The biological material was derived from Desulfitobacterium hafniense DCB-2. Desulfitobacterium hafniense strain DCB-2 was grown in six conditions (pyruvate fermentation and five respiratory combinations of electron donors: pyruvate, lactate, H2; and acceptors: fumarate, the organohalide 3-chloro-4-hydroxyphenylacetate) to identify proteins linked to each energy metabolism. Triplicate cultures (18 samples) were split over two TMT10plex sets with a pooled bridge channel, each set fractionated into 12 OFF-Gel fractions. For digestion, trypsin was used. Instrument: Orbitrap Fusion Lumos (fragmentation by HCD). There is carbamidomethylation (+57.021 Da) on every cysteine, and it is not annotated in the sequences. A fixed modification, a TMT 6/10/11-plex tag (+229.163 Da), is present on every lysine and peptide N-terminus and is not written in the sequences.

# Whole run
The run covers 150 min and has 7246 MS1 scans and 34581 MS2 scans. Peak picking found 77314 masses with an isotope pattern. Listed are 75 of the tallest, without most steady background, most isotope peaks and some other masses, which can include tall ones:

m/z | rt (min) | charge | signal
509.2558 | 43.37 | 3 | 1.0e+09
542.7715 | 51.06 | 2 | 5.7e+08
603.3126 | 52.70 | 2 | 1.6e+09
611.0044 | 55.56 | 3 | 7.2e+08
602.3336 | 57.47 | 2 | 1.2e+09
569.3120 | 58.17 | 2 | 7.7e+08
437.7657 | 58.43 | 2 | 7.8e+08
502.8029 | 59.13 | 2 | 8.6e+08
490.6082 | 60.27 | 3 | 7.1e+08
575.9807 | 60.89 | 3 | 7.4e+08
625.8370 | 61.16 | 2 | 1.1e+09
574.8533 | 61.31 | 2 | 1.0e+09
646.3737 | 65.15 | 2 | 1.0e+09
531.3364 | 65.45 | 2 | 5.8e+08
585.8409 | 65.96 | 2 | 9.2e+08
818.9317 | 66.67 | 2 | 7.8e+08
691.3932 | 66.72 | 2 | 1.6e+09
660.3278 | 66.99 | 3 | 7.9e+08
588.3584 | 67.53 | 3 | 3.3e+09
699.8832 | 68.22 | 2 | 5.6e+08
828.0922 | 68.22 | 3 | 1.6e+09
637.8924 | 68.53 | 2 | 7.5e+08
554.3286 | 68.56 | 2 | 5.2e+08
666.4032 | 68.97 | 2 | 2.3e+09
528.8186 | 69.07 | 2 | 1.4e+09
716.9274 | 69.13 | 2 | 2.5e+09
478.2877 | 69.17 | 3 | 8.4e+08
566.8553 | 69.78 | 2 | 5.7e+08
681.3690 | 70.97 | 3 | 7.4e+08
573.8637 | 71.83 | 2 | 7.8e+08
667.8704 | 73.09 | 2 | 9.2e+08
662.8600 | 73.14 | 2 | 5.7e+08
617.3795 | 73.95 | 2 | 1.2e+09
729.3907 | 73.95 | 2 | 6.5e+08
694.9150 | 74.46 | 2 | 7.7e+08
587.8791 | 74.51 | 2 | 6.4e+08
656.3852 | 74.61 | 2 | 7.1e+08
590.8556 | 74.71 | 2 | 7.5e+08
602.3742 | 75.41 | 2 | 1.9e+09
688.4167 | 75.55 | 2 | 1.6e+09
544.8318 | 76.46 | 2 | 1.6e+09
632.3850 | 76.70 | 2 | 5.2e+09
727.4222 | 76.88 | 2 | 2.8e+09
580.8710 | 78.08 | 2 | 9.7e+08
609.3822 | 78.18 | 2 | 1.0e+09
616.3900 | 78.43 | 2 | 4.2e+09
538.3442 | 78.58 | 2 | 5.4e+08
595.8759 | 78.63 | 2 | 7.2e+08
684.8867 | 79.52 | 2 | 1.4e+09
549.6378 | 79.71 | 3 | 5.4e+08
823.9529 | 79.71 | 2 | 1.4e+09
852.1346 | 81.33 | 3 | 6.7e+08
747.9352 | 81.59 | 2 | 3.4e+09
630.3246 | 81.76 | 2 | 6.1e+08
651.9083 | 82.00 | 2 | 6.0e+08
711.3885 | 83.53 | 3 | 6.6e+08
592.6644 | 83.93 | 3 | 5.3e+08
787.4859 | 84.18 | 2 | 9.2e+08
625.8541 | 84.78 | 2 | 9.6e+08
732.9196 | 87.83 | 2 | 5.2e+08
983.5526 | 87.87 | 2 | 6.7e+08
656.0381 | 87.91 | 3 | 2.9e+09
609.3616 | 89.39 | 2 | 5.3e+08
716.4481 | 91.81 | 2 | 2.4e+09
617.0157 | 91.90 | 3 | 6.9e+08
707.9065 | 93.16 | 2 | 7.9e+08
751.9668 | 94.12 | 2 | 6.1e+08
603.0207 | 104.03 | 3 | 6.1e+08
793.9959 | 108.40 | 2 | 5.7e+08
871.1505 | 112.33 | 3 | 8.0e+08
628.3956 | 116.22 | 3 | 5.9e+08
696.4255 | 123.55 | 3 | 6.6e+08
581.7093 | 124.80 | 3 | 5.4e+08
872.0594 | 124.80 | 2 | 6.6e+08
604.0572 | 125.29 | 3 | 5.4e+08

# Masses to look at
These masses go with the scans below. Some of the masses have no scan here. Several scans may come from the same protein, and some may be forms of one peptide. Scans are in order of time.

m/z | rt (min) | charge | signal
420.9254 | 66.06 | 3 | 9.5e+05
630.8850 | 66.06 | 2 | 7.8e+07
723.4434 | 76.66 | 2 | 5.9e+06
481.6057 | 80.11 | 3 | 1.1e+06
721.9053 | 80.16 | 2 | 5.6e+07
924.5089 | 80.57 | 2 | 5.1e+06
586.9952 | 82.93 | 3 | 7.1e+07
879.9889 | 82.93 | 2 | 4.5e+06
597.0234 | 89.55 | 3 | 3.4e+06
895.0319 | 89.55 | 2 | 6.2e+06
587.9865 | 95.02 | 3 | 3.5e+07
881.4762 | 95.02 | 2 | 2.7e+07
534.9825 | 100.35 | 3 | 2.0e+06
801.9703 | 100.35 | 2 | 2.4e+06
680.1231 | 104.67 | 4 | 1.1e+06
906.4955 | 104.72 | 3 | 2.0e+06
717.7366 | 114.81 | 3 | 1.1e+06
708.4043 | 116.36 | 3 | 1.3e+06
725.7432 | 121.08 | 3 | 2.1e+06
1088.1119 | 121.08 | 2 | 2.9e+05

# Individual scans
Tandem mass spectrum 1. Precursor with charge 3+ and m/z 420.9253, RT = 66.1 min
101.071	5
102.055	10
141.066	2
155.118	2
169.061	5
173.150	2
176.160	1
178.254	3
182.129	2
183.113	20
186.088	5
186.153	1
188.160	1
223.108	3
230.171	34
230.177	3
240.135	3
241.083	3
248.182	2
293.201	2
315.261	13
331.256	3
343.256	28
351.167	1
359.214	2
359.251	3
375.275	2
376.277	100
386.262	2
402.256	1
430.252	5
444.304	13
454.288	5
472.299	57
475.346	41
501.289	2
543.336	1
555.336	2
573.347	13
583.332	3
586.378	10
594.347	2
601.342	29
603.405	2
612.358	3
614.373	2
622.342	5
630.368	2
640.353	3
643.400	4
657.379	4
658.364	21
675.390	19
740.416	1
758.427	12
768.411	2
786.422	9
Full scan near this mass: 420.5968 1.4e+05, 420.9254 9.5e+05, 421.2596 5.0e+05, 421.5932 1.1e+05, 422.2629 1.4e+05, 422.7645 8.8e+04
Peak assignments:
- y1 +K, 376.277
- y2 +V, 475.346
- y3 +Q, 603.405
- b1 +L, 343.256
- b2 +E, 472.299
- b3 +E, 601.342
- b4 +G, 658.364
- b5 +Q, 786.422
- y1-NH3, 359.251
- y3-NH3, 586.378
- y4-NH3, 643.400
- b2-H2O, 454.288
- b3-H2O, 583.332
- b4-H2O, 640.353
- b5-H2O, 768.411
- a1, 315.261
- a2, 444.304
- a3, 573.347
- a4, 630.368
- a5, 758.427
- int. GQ, 186.088
- imm(Q), 101.071
- imm(E), 102.055
- tag ion, 230.171
Possible peptides: {"LEEGQVK": "almost certain, 99%"}
Source protein: Uncharacterized protein (Dhaf_4157, B8FTS3)

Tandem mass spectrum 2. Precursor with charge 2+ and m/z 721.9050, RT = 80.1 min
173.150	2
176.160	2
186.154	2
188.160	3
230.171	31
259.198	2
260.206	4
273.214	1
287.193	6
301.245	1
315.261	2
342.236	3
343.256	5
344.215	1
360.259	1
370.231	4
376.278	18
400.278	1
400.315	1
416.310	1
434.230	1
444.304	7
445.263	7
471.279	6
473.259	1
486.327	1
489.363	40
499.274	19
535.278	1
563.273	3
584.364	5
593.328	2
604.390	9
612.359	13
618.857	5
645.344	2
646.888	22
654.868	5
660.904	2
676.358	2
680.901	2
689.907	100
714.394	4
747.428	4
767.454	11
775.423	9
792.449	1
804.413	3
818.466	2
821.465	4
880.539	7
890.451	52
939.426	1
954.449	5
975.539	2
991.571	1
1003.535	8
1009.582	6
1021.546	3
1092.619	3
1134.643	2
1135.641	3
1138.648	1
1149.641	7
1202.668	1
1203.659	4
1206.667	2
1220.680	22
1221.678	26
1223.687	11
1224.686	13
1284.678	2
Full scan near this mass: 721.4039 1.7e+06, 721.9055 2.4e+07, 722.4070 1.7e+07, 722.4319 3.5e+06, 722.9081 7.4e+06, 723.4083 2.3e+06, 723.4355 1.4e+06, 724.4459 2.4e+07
Peak assignments:
- y1 +K, 376.278
- y2 +I, 489.363
- y3 +D, 604.390
- y4 +Y, 767.454
- y5 +L, 880.539
- y6 +E, 1009.582
- b1 +G, 287.193
- b2 +M(+15.99), 434.230
- b3 +E, 563.273
- b4 +L, 676.358
- b6 +YD, 954.449
- y6-H2O, 991.571
- y7-CH4SO, 1092.619
- b2-CH4SO, 370.231
- b3-CH4SO, 499.274
- b4-CH4SO, 612.359
- b5-CH4SO, 775.423
- b6-CH4SO, 890.451
- b7-CH4SO, 1003.535
- a1, 259.198
- a3, 535.278
- precursor-CH4SO++, 689.907
- tag ion, 230.171
Possible peptides: {"GM(+15.99)ELYDIK": "almost certain, 99%"}
Source protein: phosphoribosylaminoimidazolesuccinocarboxamide synthase (Dhaf_0799, B8FWX6)

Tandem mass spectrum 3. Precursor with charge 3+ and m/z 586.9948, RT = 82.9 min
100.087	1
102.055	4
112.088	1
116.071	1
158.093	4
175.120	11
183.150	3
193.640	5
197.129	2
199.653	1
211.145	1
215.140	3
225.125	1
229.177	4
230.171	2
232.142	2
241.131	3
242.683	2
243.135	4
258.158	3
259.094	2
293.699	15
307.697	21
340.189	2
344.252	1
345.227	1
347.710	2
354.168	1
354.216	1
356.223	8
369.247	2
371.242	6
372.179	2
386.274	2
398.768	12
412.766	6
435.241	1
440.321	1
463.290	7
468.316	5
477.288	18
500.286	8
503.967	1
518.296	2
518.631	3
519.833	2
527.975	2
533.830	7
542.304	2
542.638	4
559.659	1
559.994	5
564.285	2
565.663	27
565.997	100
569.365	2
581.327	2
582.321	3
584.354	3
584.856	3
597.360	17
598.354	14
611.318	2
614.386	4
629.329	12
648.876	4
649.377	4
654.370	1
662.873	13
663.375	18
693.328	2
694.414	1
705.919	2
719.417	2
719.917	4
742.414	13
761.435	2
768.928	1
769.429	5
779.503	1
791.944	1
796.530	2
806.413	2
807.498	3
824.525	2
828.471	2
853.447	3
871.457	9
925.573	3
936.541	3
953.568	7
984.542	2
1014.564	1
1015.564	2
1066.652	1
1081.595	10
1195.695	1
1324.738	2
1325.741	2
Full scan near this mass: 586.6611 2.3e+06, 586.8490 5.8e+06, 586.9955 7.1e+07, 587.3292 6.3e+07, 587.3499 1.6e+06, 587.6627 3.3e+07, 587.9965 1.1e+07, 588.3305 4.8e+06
Peak assignments:
- y1 +R, 175.120
- y3 +LM(+15.99), 435.241
- y4 +E, 564.285
- y5 +E, 693.328
- y6 +L, 806.413
- b1 +R, 386.274
- b1++, 193.640
- b3 +VE, 614.386
- b3++, 307.697
- b4++ +P, 356.223
- b5 +L, 824.525
- b5++, 412.766
- b6 +E, 953.568
- b6++, 477.288
- b7 +L, 1066.652
- b7++, 533.830
- b8 +E, 1195.695
- b8++, 598.354
- b9 +E, 1324.738
- b9++, 662.873
- b10++ +L, 719.417
- y1-NH3, 158.093
- y2-CH4SO, 258.158
- y3-CH4SO, 371.242
- y4-CH4SO, 500.286
- y5-CH4SO, 629.329
- y6-CH4SO, 742.414
- y7-CH4SO, 871.457
- y8-CH4SO, 984.542
- y9-CH4SO, 1081.595
- b2-NH3, 468.316
- b3-NH3, 597.360
- b4-NH3, 694.414
- b4-NH3++, 347.710
- b5-NH3, 807.498
- b6-NH3, 936.541
- a5, 796.530
- a6, 925.573
- precursor-CH4SO+++, 565.663
- int. EPL, 340.189
- int. ELE-H2O, 354.168
- int. ELE, 372.179
- int. PLELE, 582.321
- imm(E), 102.055
- imm(R-NH3), 112.088
- tag ion, 230.171
- b9++ isotope, 663.375
- b9 isotope, 1325.741
Possible peptides: {"RVEPLELEELM(+15.99)R": "almost certain, 99%"}
Source protein: phosphoribosylaminoimidazolesuccinocarboxamide synthase (Dhaf_0799, B8FWX6)

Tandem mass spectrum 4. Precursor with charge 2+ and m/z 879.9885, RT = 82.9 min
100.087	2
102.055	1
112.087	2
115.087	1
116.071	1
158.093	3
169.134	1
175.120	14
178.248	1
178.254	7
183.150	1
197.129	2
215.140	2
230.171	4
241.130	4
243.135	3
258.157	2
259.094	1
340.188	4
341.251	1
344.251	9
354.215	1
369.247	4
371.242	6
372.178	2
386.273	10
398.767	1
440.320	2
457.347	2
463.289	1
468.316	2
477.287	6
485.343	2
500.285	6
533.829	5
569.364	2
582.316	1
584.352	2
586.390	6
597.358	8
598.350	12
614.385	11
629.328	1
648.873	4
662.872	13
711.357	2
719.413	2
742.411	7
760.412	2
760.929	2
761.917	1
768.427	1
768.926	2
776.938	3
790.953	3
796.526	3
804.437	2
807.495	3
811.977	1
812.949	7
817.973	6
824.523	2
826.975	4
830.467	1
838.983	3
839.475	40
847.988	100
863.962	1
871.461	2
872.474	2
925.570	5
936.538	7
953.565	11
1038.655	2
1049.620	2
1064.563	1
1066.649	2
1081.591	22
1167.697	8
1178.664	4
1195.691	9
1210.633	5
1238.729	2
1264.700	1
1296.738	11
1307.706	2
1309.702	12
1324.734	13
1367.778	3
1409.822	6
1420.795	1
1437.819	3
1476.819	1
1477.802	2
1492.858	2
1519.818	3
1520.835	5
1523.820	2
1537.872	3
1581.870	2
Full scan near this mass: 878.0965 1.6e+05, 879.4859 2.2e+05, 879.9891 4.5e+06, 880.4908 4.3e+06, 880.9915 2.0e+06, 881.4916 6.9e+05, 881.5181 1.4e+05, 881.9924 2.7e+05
Same neutral mass as scan 3, at another charge and at about the same time. Recurring here: that scan's b7, b7++, b8, b8++, b9, b9++, b10++ and y1.
Peak assignments:
- y1 +R, 175.120
- b1 +R, 386.273
- b2 +V, 485.343
- b3 +E, 614.385
- b5 +PL, 824.523
- b6 +E, 953.565
- b6++, 477.287
- b7 +L, 1066.649
- b7++, 533.829
- b8 +E, 1195.691
- b8++, 598.350
- b9 +E, 1324.734
- b9++, 662.872
- b10 +L, 1437.819
- b10++, 719.413
- y1-NH3, 158.093
- y2-CH4SO, 258.157
- y3-CH4SO, 371.242
- y4-CH4SO, 500.285
- y5-CH4SO, 629.328
- y6-CH4SO, 742.411
- y7-CH4SO, 871.461
- y9-CH4SO, 1081.591
- y10-CH4SO, 1210.633
- y11-CH4SO, 1309.702
- b2-NH3, 468.316
- b3-NH3, 597.358
- b5-NH3, 807.495
- b6-NH3, 936.538
- b7-NH3, 1049.620
- b8-NH3, 1178.664
- b9-NH3, 1307.706
- b10-NH3, 1420.795
- a2, 457.347
- a3, 586.390
- a5, 796.526
- a6, 925.570
- a7, 1038.655
- a8, 1167.697
- a9, 1296.738
- a10, 1409.822
- precursor-CH4SO++, 847.988
- int. EPL, 340.188
- int. ELE, 372.178
- int. PLELE, 582.316
- int. PLELEE, 711.357
- imm(E), 102.055
- imm(R-NH3), 112.087
- tag ion, 230.171
Possible peptides: {"RVEPLELEELM(+15.99)R": "almost certain, 99%"}
Source protein: phosphoribosylaminoimidazolesuccinocarboxamide synthase (Dhaf_0799, B8FWX6)

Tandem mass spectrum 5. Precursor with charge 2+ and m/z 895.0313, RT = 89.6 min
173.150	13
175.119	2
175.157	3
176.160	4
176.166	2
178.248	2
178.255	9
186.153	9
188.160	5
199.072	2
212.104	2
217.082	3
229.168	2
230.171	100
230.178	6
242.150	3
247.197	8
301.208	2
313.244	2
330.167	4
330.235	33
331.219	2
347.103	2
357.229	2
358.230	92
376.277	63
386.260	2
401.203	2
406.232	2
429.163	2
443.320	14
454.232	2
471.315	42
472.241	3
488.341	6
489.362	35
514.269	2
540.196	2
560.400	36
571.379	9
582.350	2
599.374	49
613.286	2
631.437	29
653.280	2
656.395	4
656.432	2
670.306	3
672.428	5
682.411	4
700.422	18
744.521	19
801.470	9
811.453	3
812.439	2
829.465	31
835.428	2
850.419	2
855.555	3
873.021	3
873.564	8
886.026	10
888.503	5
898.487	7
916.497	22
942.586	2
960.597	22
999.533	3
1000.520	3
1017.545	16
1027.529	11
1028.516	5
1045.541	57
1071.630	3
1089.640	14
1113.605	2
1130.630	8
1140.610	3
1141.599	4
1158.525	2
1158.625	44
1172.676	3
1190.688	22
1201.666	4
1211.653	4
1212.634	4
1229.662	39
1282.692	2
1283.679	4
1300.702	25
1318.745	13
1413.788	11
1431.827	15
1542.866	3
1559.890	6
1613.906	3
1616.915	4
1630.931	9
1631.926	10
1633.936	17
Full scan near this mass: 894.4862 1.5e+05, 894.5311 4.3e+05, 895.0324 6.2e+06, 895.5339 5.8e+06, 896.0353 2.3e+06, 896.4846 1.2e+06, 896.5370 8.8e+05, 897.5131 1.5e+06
Peak assignments:
- y1 +K, 376.277
- y2 +L, 489.362
- y3 +A, 560.400
- y4 +A, 631.437
- y5 +L, 744.521
- y6 +E, 873.564
- y7 +S, 960.597
- y8 +E, 1089.640
- y9 +T, 1190.688
- y10 +Q, 1318.745
- y11 +L, 1431.827
- b1 +Q, 358.230
- b2 +L, 471.315
- b3 +Q, 599.374
- b4 +T, 700.422
- b5 +E, 829.465
- b6 +S, 916.497
- b7 +E, 1045.541
- b8 +L, 1158.625
- b9 +A, 1229.662
- b10 +A, 1300.702
- b11 +L, 1413.788
- y6-H2O, 855.555
- y7-H2O, 942.586
- y8-H2O, 1071.630
- y9-H2O, 1172.676
- b3-NH3, 582.350
- b4-H2O, 682.411
- b5-H2O, 811.453
- b5-NH3, 812.439
- b6-H2O, 898.487
- b7-H2O, 1027.529
- b7-NH3, 1028.516
- b8-H2O, 1140.610
- b8-NH3, 1141.599
- b9-H2O, 1211.653
- b9-NH3, 1212.634
- b10-H2O, 1282.692
- b10-NH3, 1283.679
- a1, 330.235
- a2, 443.320
- a3, 571.379
- a4, 672.428
- a5, 801.470
- a6, 888.503
- a7, 1017.545
- a8, 1130.630
- a9, 1201.666
- precursor-H2O++, 886.026
- int. ES-H2O, 199.072
- int. ES, 217.082
- int. LQ, 242.150
- int. SEL, 330.167
- int. SELA, 401.203
- int. LQTE, 472.241
- tag ion, 230.171
Possible peptides: {"QLQTESELAALK": "almost certain, 99%"}
Source protein: Uncharacterized protein (Dhaf_4157, B8FTS3)

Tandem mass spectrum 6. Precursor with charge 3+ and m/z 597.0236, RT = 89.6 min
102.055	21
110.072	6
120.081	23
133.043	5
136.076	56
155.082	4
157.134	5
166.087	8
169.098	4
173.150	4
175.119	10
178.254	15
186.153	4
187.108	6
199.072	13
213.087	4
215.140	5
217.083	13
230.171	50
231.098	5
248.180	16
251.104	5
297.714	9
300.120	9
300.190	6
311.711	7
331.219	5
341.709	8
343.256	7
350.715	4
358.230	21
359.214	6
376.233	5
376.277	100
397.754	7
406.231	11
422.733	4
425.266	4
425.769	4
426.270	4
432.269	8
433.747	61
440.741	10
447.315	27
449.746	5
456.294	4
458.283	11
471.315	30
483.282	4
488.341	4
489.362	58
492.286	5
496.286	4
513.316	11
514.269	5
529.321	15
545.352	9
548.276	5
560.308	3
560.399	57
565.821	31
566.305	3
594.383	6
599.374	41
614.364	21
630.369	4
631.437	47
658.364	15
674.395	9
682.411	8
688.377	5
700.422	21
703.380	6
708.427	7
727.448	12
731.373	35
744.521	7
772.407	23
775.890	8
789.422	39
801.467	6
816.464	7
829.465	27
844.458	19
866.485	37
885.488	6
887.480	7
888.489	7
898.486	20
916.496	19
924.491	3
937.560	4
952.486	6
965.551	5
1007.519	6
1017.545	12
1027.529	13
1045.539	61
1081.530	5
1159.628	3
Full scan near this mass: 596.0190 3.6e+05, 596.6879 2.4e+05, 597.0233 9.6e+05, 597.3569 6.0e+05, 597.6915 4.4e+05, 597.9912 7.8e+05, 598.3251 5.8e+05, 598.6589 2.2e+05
The same neutral mass as scan 5, in a different charge state and at about the same time. The peaks in common include scan 5's b5, b6, b7, y1, y2, y3, y4 and y5.
Peak assignments:
- y1 +K, 376.277
- y2 +L, 489.362
- y3 +A, 560.399
- y4 +A, 631.437
- y5 +L, 744.521
- b1 +Q, 358.230
- b2 +L, 471.315
- b3 +Q, 599.374
- b4 +T, 700.422
- b5 +E, 829.465
- b6 +S, 916.496
- b7 +E, 1045.539
- b4-H2O, 682.411
- b6-H2O, 898.486
- b7-H2O, 1027.529
- a5, 801.467
- a7, 1017.545
- imm(E), 102.055
- tag ion, 230.171
Possible peptides: {"QLQTESELAALK": "almost certain, 99%"}
Source protein: Uncharacterized protein (Dhaf_4157, B8FTS3)

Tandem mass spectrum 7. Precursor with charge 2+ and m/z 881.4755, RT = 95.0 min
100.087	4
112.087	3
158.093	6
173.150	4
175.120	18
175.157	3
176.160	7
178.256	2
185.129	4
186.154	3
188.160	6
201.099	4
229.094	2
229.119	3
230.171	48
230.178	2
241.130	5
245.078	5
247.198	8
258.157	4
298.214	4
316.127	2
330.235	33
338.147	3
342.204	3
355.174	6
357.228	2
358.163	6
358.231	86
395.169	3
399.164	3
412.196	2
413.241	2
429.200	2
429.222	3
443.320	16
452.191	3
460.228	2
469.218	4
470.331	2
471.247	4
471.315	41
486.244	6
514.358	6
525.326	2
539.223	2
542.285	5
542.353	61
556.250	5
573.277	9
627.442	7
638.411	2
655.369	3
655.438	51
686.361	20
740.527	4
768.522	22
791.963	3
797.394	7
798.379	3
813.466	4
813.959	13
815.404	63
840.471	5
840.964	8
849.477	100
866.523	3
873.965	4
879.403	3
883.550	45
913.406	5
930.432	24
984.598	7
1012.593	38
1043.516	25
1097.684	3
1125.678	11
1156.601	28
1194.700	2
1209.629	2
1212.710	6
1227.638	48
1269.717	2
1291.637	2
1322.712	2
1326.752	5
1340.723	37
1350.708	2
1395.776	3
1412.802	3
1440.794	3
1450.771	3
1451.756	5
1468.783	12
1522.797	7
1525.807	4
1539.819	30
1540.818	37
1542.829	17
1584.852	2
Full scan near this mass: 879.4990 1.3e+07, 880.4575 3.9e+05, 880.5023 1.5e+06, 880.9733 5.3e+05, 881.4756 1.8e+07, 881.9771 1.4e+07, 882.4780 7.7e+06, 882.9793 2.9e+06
Peak assignments:
- y1 +R, 175.120
- y8, 879.403
- y12, 1291.637
- b1 +Q, 358.231
- b2 +I, 471.315
- b3 +A, 542.353
- b4 +L, 655.438
- b5 +I, 768.522
- b6 +D, 883.550
- b7 +E, 1012.593
- b8 +I, 1125.678
- b9 +S, 1212.710
- b11 +GG, 1326.752
- b12 +N, 1440.794
- y1-NH3, 158.093
- y2-CH4SO, 258.157
- y4-CH4SO, 429.222
- y5-CH4SO, 486.244
- y6-CH4SO, 573.277
- y7-CH4SO, 686.361
- y8-CH4SO, 815.404
- y9-CH4SO, 930.432
- y10-CH4SO, 1043.516
- y11-CH4SO, 1156.601
- y12-CH4SO, 1227.638
- y13-CH4SO, 1340.723
- b3-NH3, 525.326
- b4-NH3, 638.411
- b6-NH3, 866.523
- b9-H2O, 1194.700
- a1, 330.235
- a2, 443.320
- a3, 514.358
- a4, 627.442
- a5, 740.527
- a7, 984.598
- a8, 1097.684
- a12, 1412.802
- precursor-CH4SO++, 849.477
- int. GGN, 229.094
- int. IAL, 298.214
- int. SGGN, 316.127
- int. LID, 342.204
- int. IDE, 358.163
- int. ALID, 413.241
- int. LIDE, 471.247
- imm(R-NH3), 112.087
- tag ion, 230.171
Possible peptides: {"QIALIDEISGGNM(+15.99)R": "almost certain, 99%"}
Source protein: phosphoribosylaminoimidazolesuccinocarboxamide synthase (Dhaf_0799, B8FWX6)

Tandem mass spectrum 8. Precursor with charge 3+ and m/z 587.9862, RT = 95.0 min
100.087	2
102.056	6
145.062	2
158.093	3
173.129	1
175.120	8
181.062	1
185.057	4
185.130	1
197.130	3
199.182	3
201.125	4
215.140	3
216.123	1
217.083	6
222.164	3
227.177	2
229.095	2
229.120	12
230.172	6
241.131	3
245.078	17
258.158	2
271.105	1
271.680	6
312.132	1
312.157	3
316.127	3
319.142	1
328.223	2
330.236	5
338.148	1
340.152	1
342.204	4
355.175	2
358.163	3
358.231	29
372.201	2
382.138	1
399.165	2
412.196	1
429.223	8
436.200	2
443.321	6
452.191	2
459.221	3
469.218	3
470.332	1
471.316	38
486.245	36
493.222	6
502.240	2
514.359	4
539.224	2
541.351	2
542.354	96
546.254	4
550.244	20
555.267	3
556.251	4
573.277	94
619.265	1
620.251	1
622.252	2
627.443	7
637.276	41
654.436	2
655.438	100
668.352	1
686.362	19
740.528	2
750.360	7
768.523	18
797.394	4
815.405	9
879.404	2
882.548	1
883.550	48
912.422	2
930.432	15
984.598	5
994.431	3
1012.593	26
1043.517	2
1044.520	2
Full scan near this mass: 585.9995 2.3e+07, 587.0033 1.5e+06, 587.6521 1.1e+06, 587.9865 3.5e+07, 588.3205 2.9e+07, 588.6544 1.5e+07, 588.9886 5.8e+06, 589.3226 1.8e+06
Same neutral mass as scan 7, at another charge and at about the same time. Shared peaks include that scan's b2, b3, b4, b5, b6, b7, y1 and y8.
Peak assignments:
- y1 +R, 175.120
- y3 +NM(+15.99), 436.200
- y4 +G, 493.222
- y5 +G, 550.244
- y6 +S, 637.276
- y6++, 319.142
- y7 +I, 750.360
- y8 +E, 879.404
- y9 +D, 994.431
- b1 +Q, 358.231
- b2 +I, 471.316
- b3 +A, 542.354
- b4 +L, 655.438
- b5 +I, 768.523
- b6 +D, 883.550
- b7 +E, 1012.593
- y1-NH3, 158.093
- y2-CH4SO, 258.158
- y3-CH4SO, 372.201
- y4-CH4SO, 429.223
- y5-CH4SO, 486.245
- y6-CH4SO, 573.277
- y6-H2O, 619.265
- y6-NH3, 620.251
- y7-CH4SO, 686.362
- y8-CH4SO, 815.405
- y9-CH4SO, 930.432
- y10-CH4SO, 1043.517
- a1, 330.236
- a2, 443.321
- a3, 514.359
- a4, 627.443
- a5, 740.528
- a7, 984.598
- int. SG, 145.062
- int. IS-CO, 173.129
- int. IA, 185.130
- int. LI-CO, 199.182
- int. IS, 201.125
- int. DE-CO, 217.083
- int. LI, 227.177
- int. GGN, 229.095
- int. ID, 229.120
- int. DE, 245.078
- int. SGGN, 316.127
- int. IDE-H2O, 340.152
- int. LID, 342.204
- int. IDE, 358.163
- imm(E), 102.056
- tag ion, 230.172
- y10-CH4SO isotope, 1044.520
Possible peptides: {"QIALIDEISGGNM(+15.99)R": "almost certain, 99%"}
Source protein: phosphoribosylaminoimidazolesuccinocarboxamide synthase (Dhaf_0799, B8FWX6)

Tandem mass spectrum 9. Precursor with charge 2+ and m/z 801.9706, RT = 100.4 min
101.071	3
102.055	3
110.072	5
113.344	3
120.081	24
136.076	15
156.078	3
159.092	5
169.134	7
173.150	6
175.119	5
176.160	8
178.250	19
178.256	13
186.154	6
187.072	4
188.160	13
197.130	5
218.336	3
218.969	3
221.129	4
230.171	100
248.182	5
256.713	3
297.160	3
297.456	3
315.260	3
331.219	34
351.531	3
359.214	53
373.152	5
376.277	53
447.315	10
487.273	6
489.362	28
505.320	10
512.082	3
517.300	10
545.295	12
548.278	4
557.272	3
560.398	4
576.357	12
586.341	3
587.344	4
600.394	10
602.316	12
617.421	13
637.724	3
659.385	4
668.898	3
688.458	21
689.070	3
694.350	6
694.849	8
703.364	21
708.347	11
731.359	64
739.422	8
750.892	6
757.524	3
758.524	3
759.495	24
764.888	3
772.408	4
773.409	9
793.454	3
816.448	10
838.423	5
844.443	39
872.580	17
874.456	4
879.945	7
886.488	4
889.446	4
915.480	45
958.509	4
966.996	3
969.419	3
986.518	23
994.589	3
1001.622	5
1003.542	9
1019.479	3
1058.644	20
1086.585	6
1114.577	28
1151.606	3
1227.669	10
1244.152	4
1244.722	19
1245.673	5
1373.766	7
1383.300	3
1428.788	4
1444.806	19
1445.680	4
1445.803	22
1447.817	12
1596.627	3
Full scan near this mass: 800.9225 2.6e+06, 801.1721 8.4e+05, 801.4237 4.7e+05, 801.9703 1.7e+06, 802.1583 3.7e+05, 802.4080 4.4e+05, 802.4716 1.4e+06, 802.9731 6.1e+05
Peak assignments:
- y1 +K, 376.277
- y2 +L, 489.362
- y3 +Q, 617.421
- y4 +A, 688.458
- y5 +A, 759.495
- y6 +L, 872.580
- y7 +E, 1001.622
- y8 +G, 1058.644
- y9 +W, 1244.722
- b1 +E, 359.214
- b2 +W, 545.295
- b3 +G, 602.316
- b4 +E, 731.359
- b5 +L, 844.443
- b6 +A, 915.480
- b7 +A, 986.518
- b8 +Q, 1114.577
- b9 +L, 1227.669
- y3-NH3, 600.394
- a1, 331.219
- a2, 517.300
- a4, 703.364
- a5, 816.448
- a8, 1086.585
- precursor-NH3++, 793.454
- int. GE, 187.072
- int. WGE, 373.152
- imm(Q), 101.071
- imm(E), 102.055
- imm(W), 159.092
- tag ion, 230.171
Possible peptides: {"EWGELAAQLK": "almost certain, 99%"}
Source protein: Alanine racemase (Dhaf_4842, B8FZ85)

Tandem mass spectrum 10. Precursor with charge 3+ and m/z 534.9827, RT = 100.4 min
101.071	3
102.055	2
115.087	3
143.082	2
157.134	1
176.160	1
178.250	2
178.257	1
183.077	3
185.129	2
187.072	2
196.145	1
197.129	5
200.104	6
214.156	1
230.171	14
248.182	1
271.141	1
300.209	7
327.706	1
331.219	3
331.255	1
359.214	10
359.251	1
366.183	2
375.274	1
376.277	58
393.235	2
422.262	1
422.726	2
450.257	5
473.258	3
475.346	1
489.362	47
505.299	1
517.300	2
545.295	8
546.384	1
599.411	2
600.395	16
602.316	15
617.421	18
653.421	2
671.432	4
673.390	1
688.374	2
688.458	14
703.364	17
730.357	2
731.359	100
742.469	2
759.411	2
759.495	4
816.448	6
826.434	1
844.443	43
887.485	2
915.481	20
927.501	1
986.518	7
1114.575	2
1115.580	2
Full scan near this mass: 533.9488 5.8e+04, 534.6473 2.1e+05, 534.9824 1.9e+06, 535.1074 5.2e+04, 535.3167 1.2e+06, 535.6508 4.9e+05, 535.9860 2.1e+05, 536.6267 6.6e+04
Same neutral mass as scan 9, in a different charge state and at about the same time. Shared peaks include that scan's b6, b7, b8, y1, y2, y3, y4 and y5.
Peak assignments:
- y1 +K, 376.277
- y2 +L, 489.362
- y3 +Q, 617.421
- y4 +A, 688.458
- y5 +A, 759.495
- b1 +E, 359.214
- b2 +W, 545.295
- b3 +G, 602.316
- b4 +E, 731.359
- b5 +L, 844.443
- b6 +A, 915.481
- b7 +A, 986.518
- b8 +Q, 1114.575
- y1-NH3, 359.251
- y3-H2O, 599.411
- y3-NH3, 600.395
- y4-NH3, 671.432
- y5-NH3, 742.469
- b5-H2O, 826.434
- a1, 331.219
- a2, 517.300
- a4, 703.364
- a5, 816.448
- a6, 887.485
- int. AA-CO, 115.087
- int. AA, 143.082
- int. LA-CO, 157.134
- int. LA, 185.129
- int. GE, 187.072
- int. AQ, 200.104
- int. AAQ, 271.141
- imm(Q), 101.071
- imm(E), 102.055
- tag ion, 230.171
- b8 isotope, 1115.580
Possible peptides: {"EWGELAAQLK": "almost certain, 99%"}
Source protein: Alanine racemase (Dhaf_4842, B8FZ85)

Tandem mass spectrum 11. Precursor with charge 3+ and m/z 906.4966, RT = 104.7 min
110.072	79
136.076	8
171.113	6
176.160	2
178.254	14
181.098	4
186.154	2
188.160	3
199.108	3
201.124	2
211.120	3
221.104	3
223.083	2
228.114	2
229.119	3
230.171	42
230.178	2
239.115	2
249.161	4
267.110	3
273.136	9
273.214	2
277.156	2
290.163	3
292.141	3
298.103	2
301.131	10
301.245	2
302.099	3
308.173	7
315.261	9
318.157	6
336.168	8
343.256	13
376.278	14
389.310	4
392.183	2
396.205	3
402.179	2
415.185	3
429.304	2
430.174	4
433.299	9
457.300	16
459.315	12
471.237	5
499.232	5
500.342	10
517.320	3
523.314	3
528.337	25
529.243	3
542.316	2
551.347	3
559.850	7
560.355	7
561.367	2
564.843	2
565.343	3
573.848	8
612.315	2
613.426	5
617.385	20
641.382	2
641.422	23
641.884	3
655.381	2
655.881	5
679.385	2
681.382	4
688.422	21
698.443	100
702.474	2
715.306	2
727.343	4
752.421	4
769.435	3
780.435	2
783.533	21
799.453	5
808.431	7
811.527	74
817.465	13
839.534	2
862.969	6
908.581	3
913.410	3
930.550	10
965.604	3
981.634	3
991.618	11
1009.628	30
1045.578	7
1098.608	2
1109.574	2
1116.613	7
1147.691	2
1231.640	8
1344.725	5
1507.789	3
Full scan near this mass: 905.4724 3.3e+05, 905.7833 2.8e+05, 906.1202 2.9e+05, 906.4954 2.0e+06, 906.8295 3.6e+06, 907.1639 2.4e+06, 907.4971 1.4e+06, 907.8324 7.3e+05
Peak assignments:
- y1 +K, 376.278
- y2 +M(+15.99), 523.314
- y4 +GT, 681.382
- y5 +A, 752.421
- y8 +DLE, 1109.574
- b1 +I, 343.256
- b2 +N, 457.300
- b3 +A, 528.337
- b4 +L, 641.422
- b5 +G, 698.443
- b6 +I, 811.527
- b7 +P, 908.581
- b8 +T, 1009.628
- b9++ +H, 573.848
- b10++ +Y, 655.381
- b12++ +ID, 769.435
- y2-CH4SO, 459.315
- y4-CH4SO, 617.385
- y5-CH4SO, 688.422
- y6-CH4SO, 817.465
- y7-CH4SO, 930.550
- y8-CH4SO, 1045.578
- y9-CH4SO, 1116.613
- y10-CH4SO, 1231.640
- y11-CH4SO, 1344.725
- y12-CH4SO, 1507.789
- b8-H2O, 991.618
- b9-H2O++, 564.843
- a1, 315.261
- a2, 429.304
- a3, 500.342
- a4, 613.426
- a6, 783.533
- a8, 981.634
- int. LG, 171.113
- int. PT-H2O, 181.098
- int. PT, 199.108
- int. ID-CO, 201.124
- int. TH-CO, 211.120
- int. TH-H2O, 221.104
- int. ID, 229.119
- int. TH, 239.115
- int. YI-CO, 249.161
- int. HY-CO, 273.136
- int. YI, 277.156
- int. HY, 301.131
- int. DAD, 302.099
- int. PTH-H2O, 318.157
- int. PTH, 336.168
- int. YID, 392.183
- int. THY, 402.179
- int. IDAD, 415.185
- int. PTHY, 499.232
- int. HYID, 529.243
- int. PTHYI, 612.315
- int. PTHYID, 727.343
- imm(H), 110.072
- imm(Y), 136.076
- tag ion, 230.171
Possible peptides: {"INALGIPTHYIDADLEAGTM(+15.99)K": "almost certain, 99%"}
Source protein: phosphoribosylaminoimidazolesuccinocarboxamide synthase (Dhaf_0799, B8FWX6)

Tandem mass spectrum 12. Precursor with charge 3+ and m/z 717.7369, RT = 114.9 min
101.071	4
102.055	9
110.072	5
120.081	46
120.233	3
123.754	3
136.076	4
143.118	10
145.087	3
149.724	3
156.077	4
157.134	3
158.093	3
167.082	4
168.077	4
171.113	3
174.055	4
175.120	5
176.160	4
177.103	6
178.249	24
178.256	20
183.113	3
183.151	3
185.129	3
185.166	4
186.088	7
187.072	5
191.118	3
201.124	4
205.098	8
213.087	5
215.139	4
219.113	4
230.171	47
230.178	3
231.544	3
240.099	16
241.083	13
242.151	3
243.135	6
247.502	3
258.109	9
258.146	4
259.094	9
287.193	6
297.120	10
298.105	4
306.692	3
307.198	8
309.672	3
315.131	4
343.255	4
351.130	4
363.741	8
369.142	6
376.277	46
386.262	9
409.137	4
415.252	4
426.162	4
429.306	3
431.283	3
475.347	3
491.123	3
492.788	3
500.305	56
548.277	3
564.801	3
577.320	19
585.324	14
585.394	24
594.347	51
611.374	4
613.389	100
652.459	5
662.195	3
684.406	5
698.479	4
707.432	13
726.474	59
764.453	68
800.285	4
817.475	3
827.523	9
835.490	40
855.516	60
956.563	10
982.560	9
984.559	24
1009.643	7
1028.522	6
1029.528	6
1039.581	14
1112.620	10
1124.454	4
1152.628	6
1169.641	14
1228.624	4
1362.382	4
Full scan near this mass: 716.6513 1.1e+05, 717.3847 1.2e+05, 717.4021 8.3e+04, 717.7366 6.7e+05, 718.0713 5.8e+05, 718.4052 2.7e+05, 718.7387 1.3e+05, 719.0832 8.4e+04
Peak assignments:
- y1 +K, 376.277
- y2 +W(+31.99), 594.347
- y3 +L, 707.432
- y4 +G, 764.453
- y5 +A, 835.490
- y6 +F, 982.560
- y7 +G, 1039.581
- b1 +G, 287.193
- b2 +V, 386.262
- b3 +N, 500.305
- b4 +L, 613.389
- b5 +L, 726.474
- b6 +E, 855.516
- b7 +E, 984.559
- b8 +Q, 1112.620
- b9 +G, 1169.641
- y2-NH3, 577.320
- a4, 585.394
- a5, 698.479
- a6, 827.523
- a7, 956.563
- int. GL-CO, 143.118
- int. QG-CO, 158.093
- int. GL, 171.113
- int. GF-CO, 177.103
- int. QG, 186.088
- int. FA-CO, 191.118
- int. GF, 205.098
- int. LE-CO, 215.139
- int. FA, 219.113
- int. EQ-H2O, 240.099
- int. EE-H2O, 241.083
- int. AGL, 242.151
- int. LE, 243.135
- int. EQ, 258.109
- int. EE, 259.094
- int. EQG-H2O, 297.120
- int. EQG, 315.131
- imm(Q), 101.071
- imm(E), 102.055
- imm(F), 120.081
- tag ion, 230.171
Possible peptides: {"GVNLLEEQGFAGLW(+31.99)K": "highly likely, 90%"}
Source protein: Alanine racemase (Dhaf_4842, B8FZ85)

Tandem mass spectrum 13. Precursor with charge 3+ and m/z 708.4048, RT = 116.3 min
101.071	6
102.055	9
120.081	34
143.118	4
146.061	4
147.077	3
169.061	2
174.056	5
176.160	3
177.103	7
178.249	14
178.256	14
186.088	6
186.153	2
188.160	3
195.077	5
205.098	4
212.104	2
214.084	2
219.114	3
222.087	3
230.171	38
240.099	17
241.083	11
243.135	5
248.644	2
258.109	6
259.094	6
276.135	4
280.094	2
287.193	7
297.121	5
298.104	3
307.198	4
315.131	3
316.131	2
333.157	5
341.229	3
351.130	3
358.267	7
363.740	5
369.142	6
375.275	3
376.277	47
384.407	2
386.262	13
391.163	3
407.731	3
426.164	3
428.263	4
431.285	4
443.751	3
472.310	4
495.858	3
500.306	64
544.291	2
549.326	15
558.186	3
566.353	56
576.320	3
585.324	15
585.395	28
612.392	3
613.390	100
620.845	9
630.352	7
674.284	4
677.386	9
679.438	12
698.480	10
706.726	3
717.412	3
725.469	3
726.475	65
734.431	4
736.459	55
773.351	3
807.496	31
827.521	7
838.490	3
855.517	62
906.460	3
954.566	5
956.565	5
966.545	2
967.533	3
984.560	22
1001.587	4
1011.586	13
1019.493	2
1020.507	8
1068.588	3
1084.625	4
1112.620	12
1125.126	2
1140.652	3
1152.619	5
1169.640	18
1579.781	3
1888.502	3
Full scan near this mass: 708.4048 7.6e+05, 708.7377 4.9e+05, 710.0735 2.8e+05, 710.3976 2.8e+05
Relative to scan 12, the neutral mass is about 28.00 Da lighter. Shared peaks include that scan's b3, b4, b5, b6, b7, b8, b9 and y1. Shifted by that mass: scan 12's y2 to 566.353, y3 to 679.438, y4 to 736.459, y5 to 807.496, y6 to 954.566.
Peak assignments:
- y1 +K, 376.277
- y2 +W(+3.99), 566.353
- y3 +L, 679.438
- y4 +G, 736.459
- y5 +A, 807.496
- y6 +F, 954.566
- y7 +G, 1011.586
- b1 +G, 287.193
- b2 +V, 386.262
- b3 +N, 500.306
- b4 +L, 613.390
- b5 +L, 726.475
- b6 +E, 855.517
- b7 +E, 984.560
- b8 +Q, 1112.620
- b9 +G, 1169.640
- y2-NH3, 549.326
- b6-NH3, 838.490
- b7-H2O, 966.545
- b7-NH3, 967.533
- b9-NH3, 1152.619
- a2, 358.267
- a3, 472.310
- a4, 585.395
- a5, 698.480
- a6, 827.521
- a7, 956.565
- a8, 1084.625
- int. GF-CO, 177.103
- int. QG, 186.088
- int. GF, 205.098
- int. FA, 219.114
- int. EQ-H2O, 240.099
- int. EE-H2O, 241.083
- int. LE, 243.135
- int. EQ, 258.109
- int. EE, 259.094
- int. GFA, 276.135
- int. EQG-H2O, 297.121
- int. EQG, 315.131
- int. QGF, 333.157
- imm(Q), 101.071
- imm(E), 102.055
- imm(F), 120.081
- tag ion, 230.171
Possible peptides: {"GVNLLEEQGFAGLW(+3.99)K": "highly likely, 90%"}
Source protein: Alanine racemase (Dhaf_4842, B8FZ85)

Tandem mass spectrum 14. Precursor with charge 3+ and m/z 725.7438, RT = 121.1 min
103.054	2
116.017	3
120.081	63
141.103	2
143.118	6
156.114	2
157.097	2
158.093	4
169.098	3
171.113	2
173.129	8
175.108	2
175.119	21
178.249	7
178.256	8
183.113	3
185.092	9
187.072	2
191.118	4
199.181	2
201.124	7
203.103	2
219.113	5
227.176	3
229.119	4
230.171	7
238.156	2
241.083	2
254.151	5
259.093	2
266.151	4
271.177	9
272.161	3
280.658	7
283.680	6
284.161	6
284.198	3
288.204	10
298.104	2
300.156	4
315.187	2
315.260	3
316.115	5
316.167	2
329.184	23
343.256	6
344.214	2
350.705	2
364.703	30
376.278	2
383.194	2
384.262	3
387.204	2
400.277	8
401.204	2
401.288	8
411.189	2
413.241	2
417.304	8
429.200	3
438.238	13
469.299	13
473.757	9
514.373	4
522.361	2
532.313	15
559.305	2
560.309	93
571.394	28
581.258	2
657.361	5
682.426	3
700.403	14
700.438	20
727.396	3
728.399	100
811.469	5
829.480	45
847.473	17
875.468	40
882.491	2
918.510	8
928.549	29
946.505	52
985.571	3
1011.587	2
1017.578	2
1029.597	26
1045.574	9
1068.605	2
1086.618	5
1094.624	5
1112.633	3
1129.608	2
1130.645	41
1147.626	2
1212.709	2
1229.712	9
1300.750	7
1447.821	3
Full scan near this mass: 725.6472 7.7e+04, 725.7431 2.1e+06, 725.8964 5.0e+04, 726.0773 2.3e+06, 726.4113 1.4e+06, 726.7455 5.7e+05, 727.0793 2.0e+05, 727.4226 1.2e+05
Peak assignments:
- y1 +R, 175.119
- y2 +L, 288.204
- y3 +I, 401.288
- y4 +L, 514.373
- y5 +G, 571.394
- y6 +E, 700.438
- y7 +E, 829.480
- y8 +V, 928.549
- y9 +T, 1029.597
- y10 +T, 1130.645
- y11 +V, 1229.712
- y12 +A, 1300.750
- y13 +F, 1447.821
- b1 +L, 343.256
- b2 +G, 400.277
- b3 +C, 560.309
- b4 +P, 657.361
- b5 +A, 728.399
- b6 +F, 875.468
- b7 +A, 946.505
- b8 +V, 1045.574
- y1-NH3, 158.093
- y2-NH3, 271.177
- y3-NH3, 384.262
- y6-H2O, 682.426
- y7-H2O, 811.469
- y9-H2O, 1011.587
- y10-H2O, 1112.633
- a1, 315.260
- a3, 532.313
- a5, 700.403
- a6, 847.473
- a7, 918.510
- a8, 1017.578
- int. PA-CO, 141.103
- int. AV-CO, 143.118
- int. PA, 169.098
- int. AV, 171.113
- int. VT-CO, 173.129
- int. TT-CO, 175.108
- int. VT-H2O, 183.113
- int. TT-H2O, 185.092
- int. EG, 187.072
- int. AF-CO, 191.118
- int. LI-CO, 199.181
- int. VT, 201.124
- int. TT, 203.103
- int. AF, 219.113
- int. LI, 227.176
- int. VE, 229.119
- int. EE-H2O, 241.083
- int. AVT-H2O, 254.151
- int. EE, 259.093
- int. AVT, 272.161
- int. GLI, 284.198
- int. EEG-H2O, 298.104
- int. EGL, 300.156
- int. EEG, 316.115
- int. PAF, 316.167
- int. PAFA, 387.204
- int. EGLI, 413.241
- int. EEGL, 429.200
- imm(F), 120.081
- tag ion, 230.171
Possible peptides: {"LGCPAFAVTTVEEGLILR": "almost certain, 99%"}
Source protein: Alanine racemase (Dhaf_4842, B8FZ85)

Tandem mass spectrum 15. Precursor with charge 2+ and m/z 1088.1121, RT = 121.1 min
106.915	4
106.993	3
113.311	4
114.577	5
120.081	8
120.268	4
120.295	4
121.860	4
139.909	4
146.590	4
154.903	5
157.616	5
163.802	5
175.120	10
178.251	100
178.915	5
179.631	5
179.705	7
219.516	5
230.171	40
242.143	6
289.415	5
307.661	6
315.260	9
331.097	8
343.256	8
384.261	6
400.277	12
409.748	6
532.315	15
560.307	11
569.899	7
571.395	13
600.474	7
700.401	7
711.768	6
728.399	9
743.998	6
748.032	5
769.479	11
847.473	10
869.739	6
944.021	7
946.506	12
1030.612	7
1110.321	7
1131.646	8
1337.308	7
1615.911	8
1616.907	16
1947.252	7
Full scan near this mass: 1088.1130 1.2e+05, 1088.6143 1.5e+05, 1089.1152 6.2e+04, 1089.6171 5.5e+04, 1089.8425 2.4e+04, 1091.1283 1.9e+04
The same neutral mass as scan 14, in a different charge state and at about the same time. Recurring here: scan 14's b1, b2, b3, b5, b7, y1 and y5.
Peak assignments:
- y1 +R, 175.120
- y5, 571.395
- y15, 1615.911
- b1 +L, 343.256
- b2 +G, 400.277
- b3 +C, 560.307
- b5 +PA, 728.399
- b7 +FA, 946.506
- y3-NH3, 384.261
- a1, 315.260
- a3, 532.315
- a5, 700.401
- imm(F), 120.081
- tag ion, 230.171
- y15 isotope, 1616.907
Possible peptides: {"LGCPAFAVTTVEEGLILR": "highly likely, 90%"}
Source protein: Alanine racemase (Dhaf_4842, B8FZ85)

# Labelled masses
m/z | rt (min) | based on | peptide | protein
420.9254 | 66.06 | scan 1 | LEEGQVK | Uncharacterized protein (B8FTS3)
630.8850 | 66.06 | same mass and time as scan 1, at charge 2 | LEEGQVK | Uncharacterized protein (B8FTS3)
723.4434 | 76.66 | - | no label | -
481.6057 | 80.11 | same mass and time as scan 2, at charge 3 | GM(+15.99)ELYDIK | phosphoribosylaminoimidazolesuccinocarboxamide synthase (B8FWX6)
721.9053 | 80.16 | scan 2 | GM(+15.99)ELYDIK | phosphoribosylaminoimidazolesuccinocarboxamide synthase (B8FWX6)
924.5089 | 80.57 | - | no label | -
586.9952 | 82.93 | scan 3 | RVEPLELEELM(+15.99)R | phosphoribosylaminoimidazolesuccinocarboxamide synthase (B8FWX6)
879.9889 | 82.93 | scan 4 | RVEPLELEELM(+15.99)R | phosphoribosylaminoimidazolesuccinocarboxamide synthase (B8FWX6)
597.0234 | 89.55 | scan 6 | QLQTESELAALK | Uncharacterized protein (B8FTS3)
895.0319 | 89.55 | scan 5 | QLQTESELAALK | Uncharacterized protein (B8FTS3)
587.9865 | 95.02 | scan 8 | QIALIDEISGGNM(+15.99)R | phosphoribosylaminoimidazolesuccinocarboxamide synthase (B8FWX6)
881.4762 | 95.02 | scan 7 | QIALIDEISGGNM(+15.99)R | phosphoribosylaminoimidazolesuccinocarboxamide synthase (B8FWX6)
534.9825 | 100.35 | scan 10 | EWGELAAQLK | Alanine racemase (B8FZ85)
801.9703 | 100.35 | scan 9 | EWGELAAQLK | Alanine racemase (B8FZ85)
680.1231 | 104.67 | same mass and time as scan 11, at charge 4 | INALGIPTHYIDADLEAGTM(+15.99)K | phosphoribosylaminoimidazolesuccinocarboxamide synthase (B8FWX6)
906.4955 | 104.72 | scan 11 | INALGIPTHYIDADLEAGTM(+15.99)K | phosphoribosylaminoimidazolesuccinocarboxamide synthase (B8FWX6)
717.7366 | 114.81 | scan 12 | GVNLLEEQGFAGLW(+31.99)K | Alanine racemase (B8FZ85)
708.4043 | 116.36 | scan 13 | GVNLLEEQGFAGLW(+3.99)K | Alanine racemase (B8FZ85)
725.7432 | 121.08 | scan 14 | LGCPAFAVTTVEEGLILR | Alanine racemase (B8FZ85)
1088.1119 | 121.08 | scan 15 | LGCPAFAVTTVEEGLILR | Alanine racemase (B8FZ85)

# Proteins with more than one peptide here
- Scans 1, 5 and 6: 2 peptides of Uncharacterized protein (Dhaf_4157, B8FTS3). These scans cover residues 38-44 and 187-198 of its 201 residues.
- Scans 2, 3, 4, 7, 8 and 11: 4 peptides of phosphoribosylaminoimidazolesuccinocarboxamide synthase (Dhaf_0799, B8FWX6). These scans cover residues 64-84, 177-184, 195-208 and 215-226 of its 226 residues.
- Scans 9, 10, 12, 13, 14 and 15: 3 peptides of Alanine racemase (Dhaf_4842, B8FZ85). These scans cover residues 53-70, 140-149 and 184-198 of its 394 residues.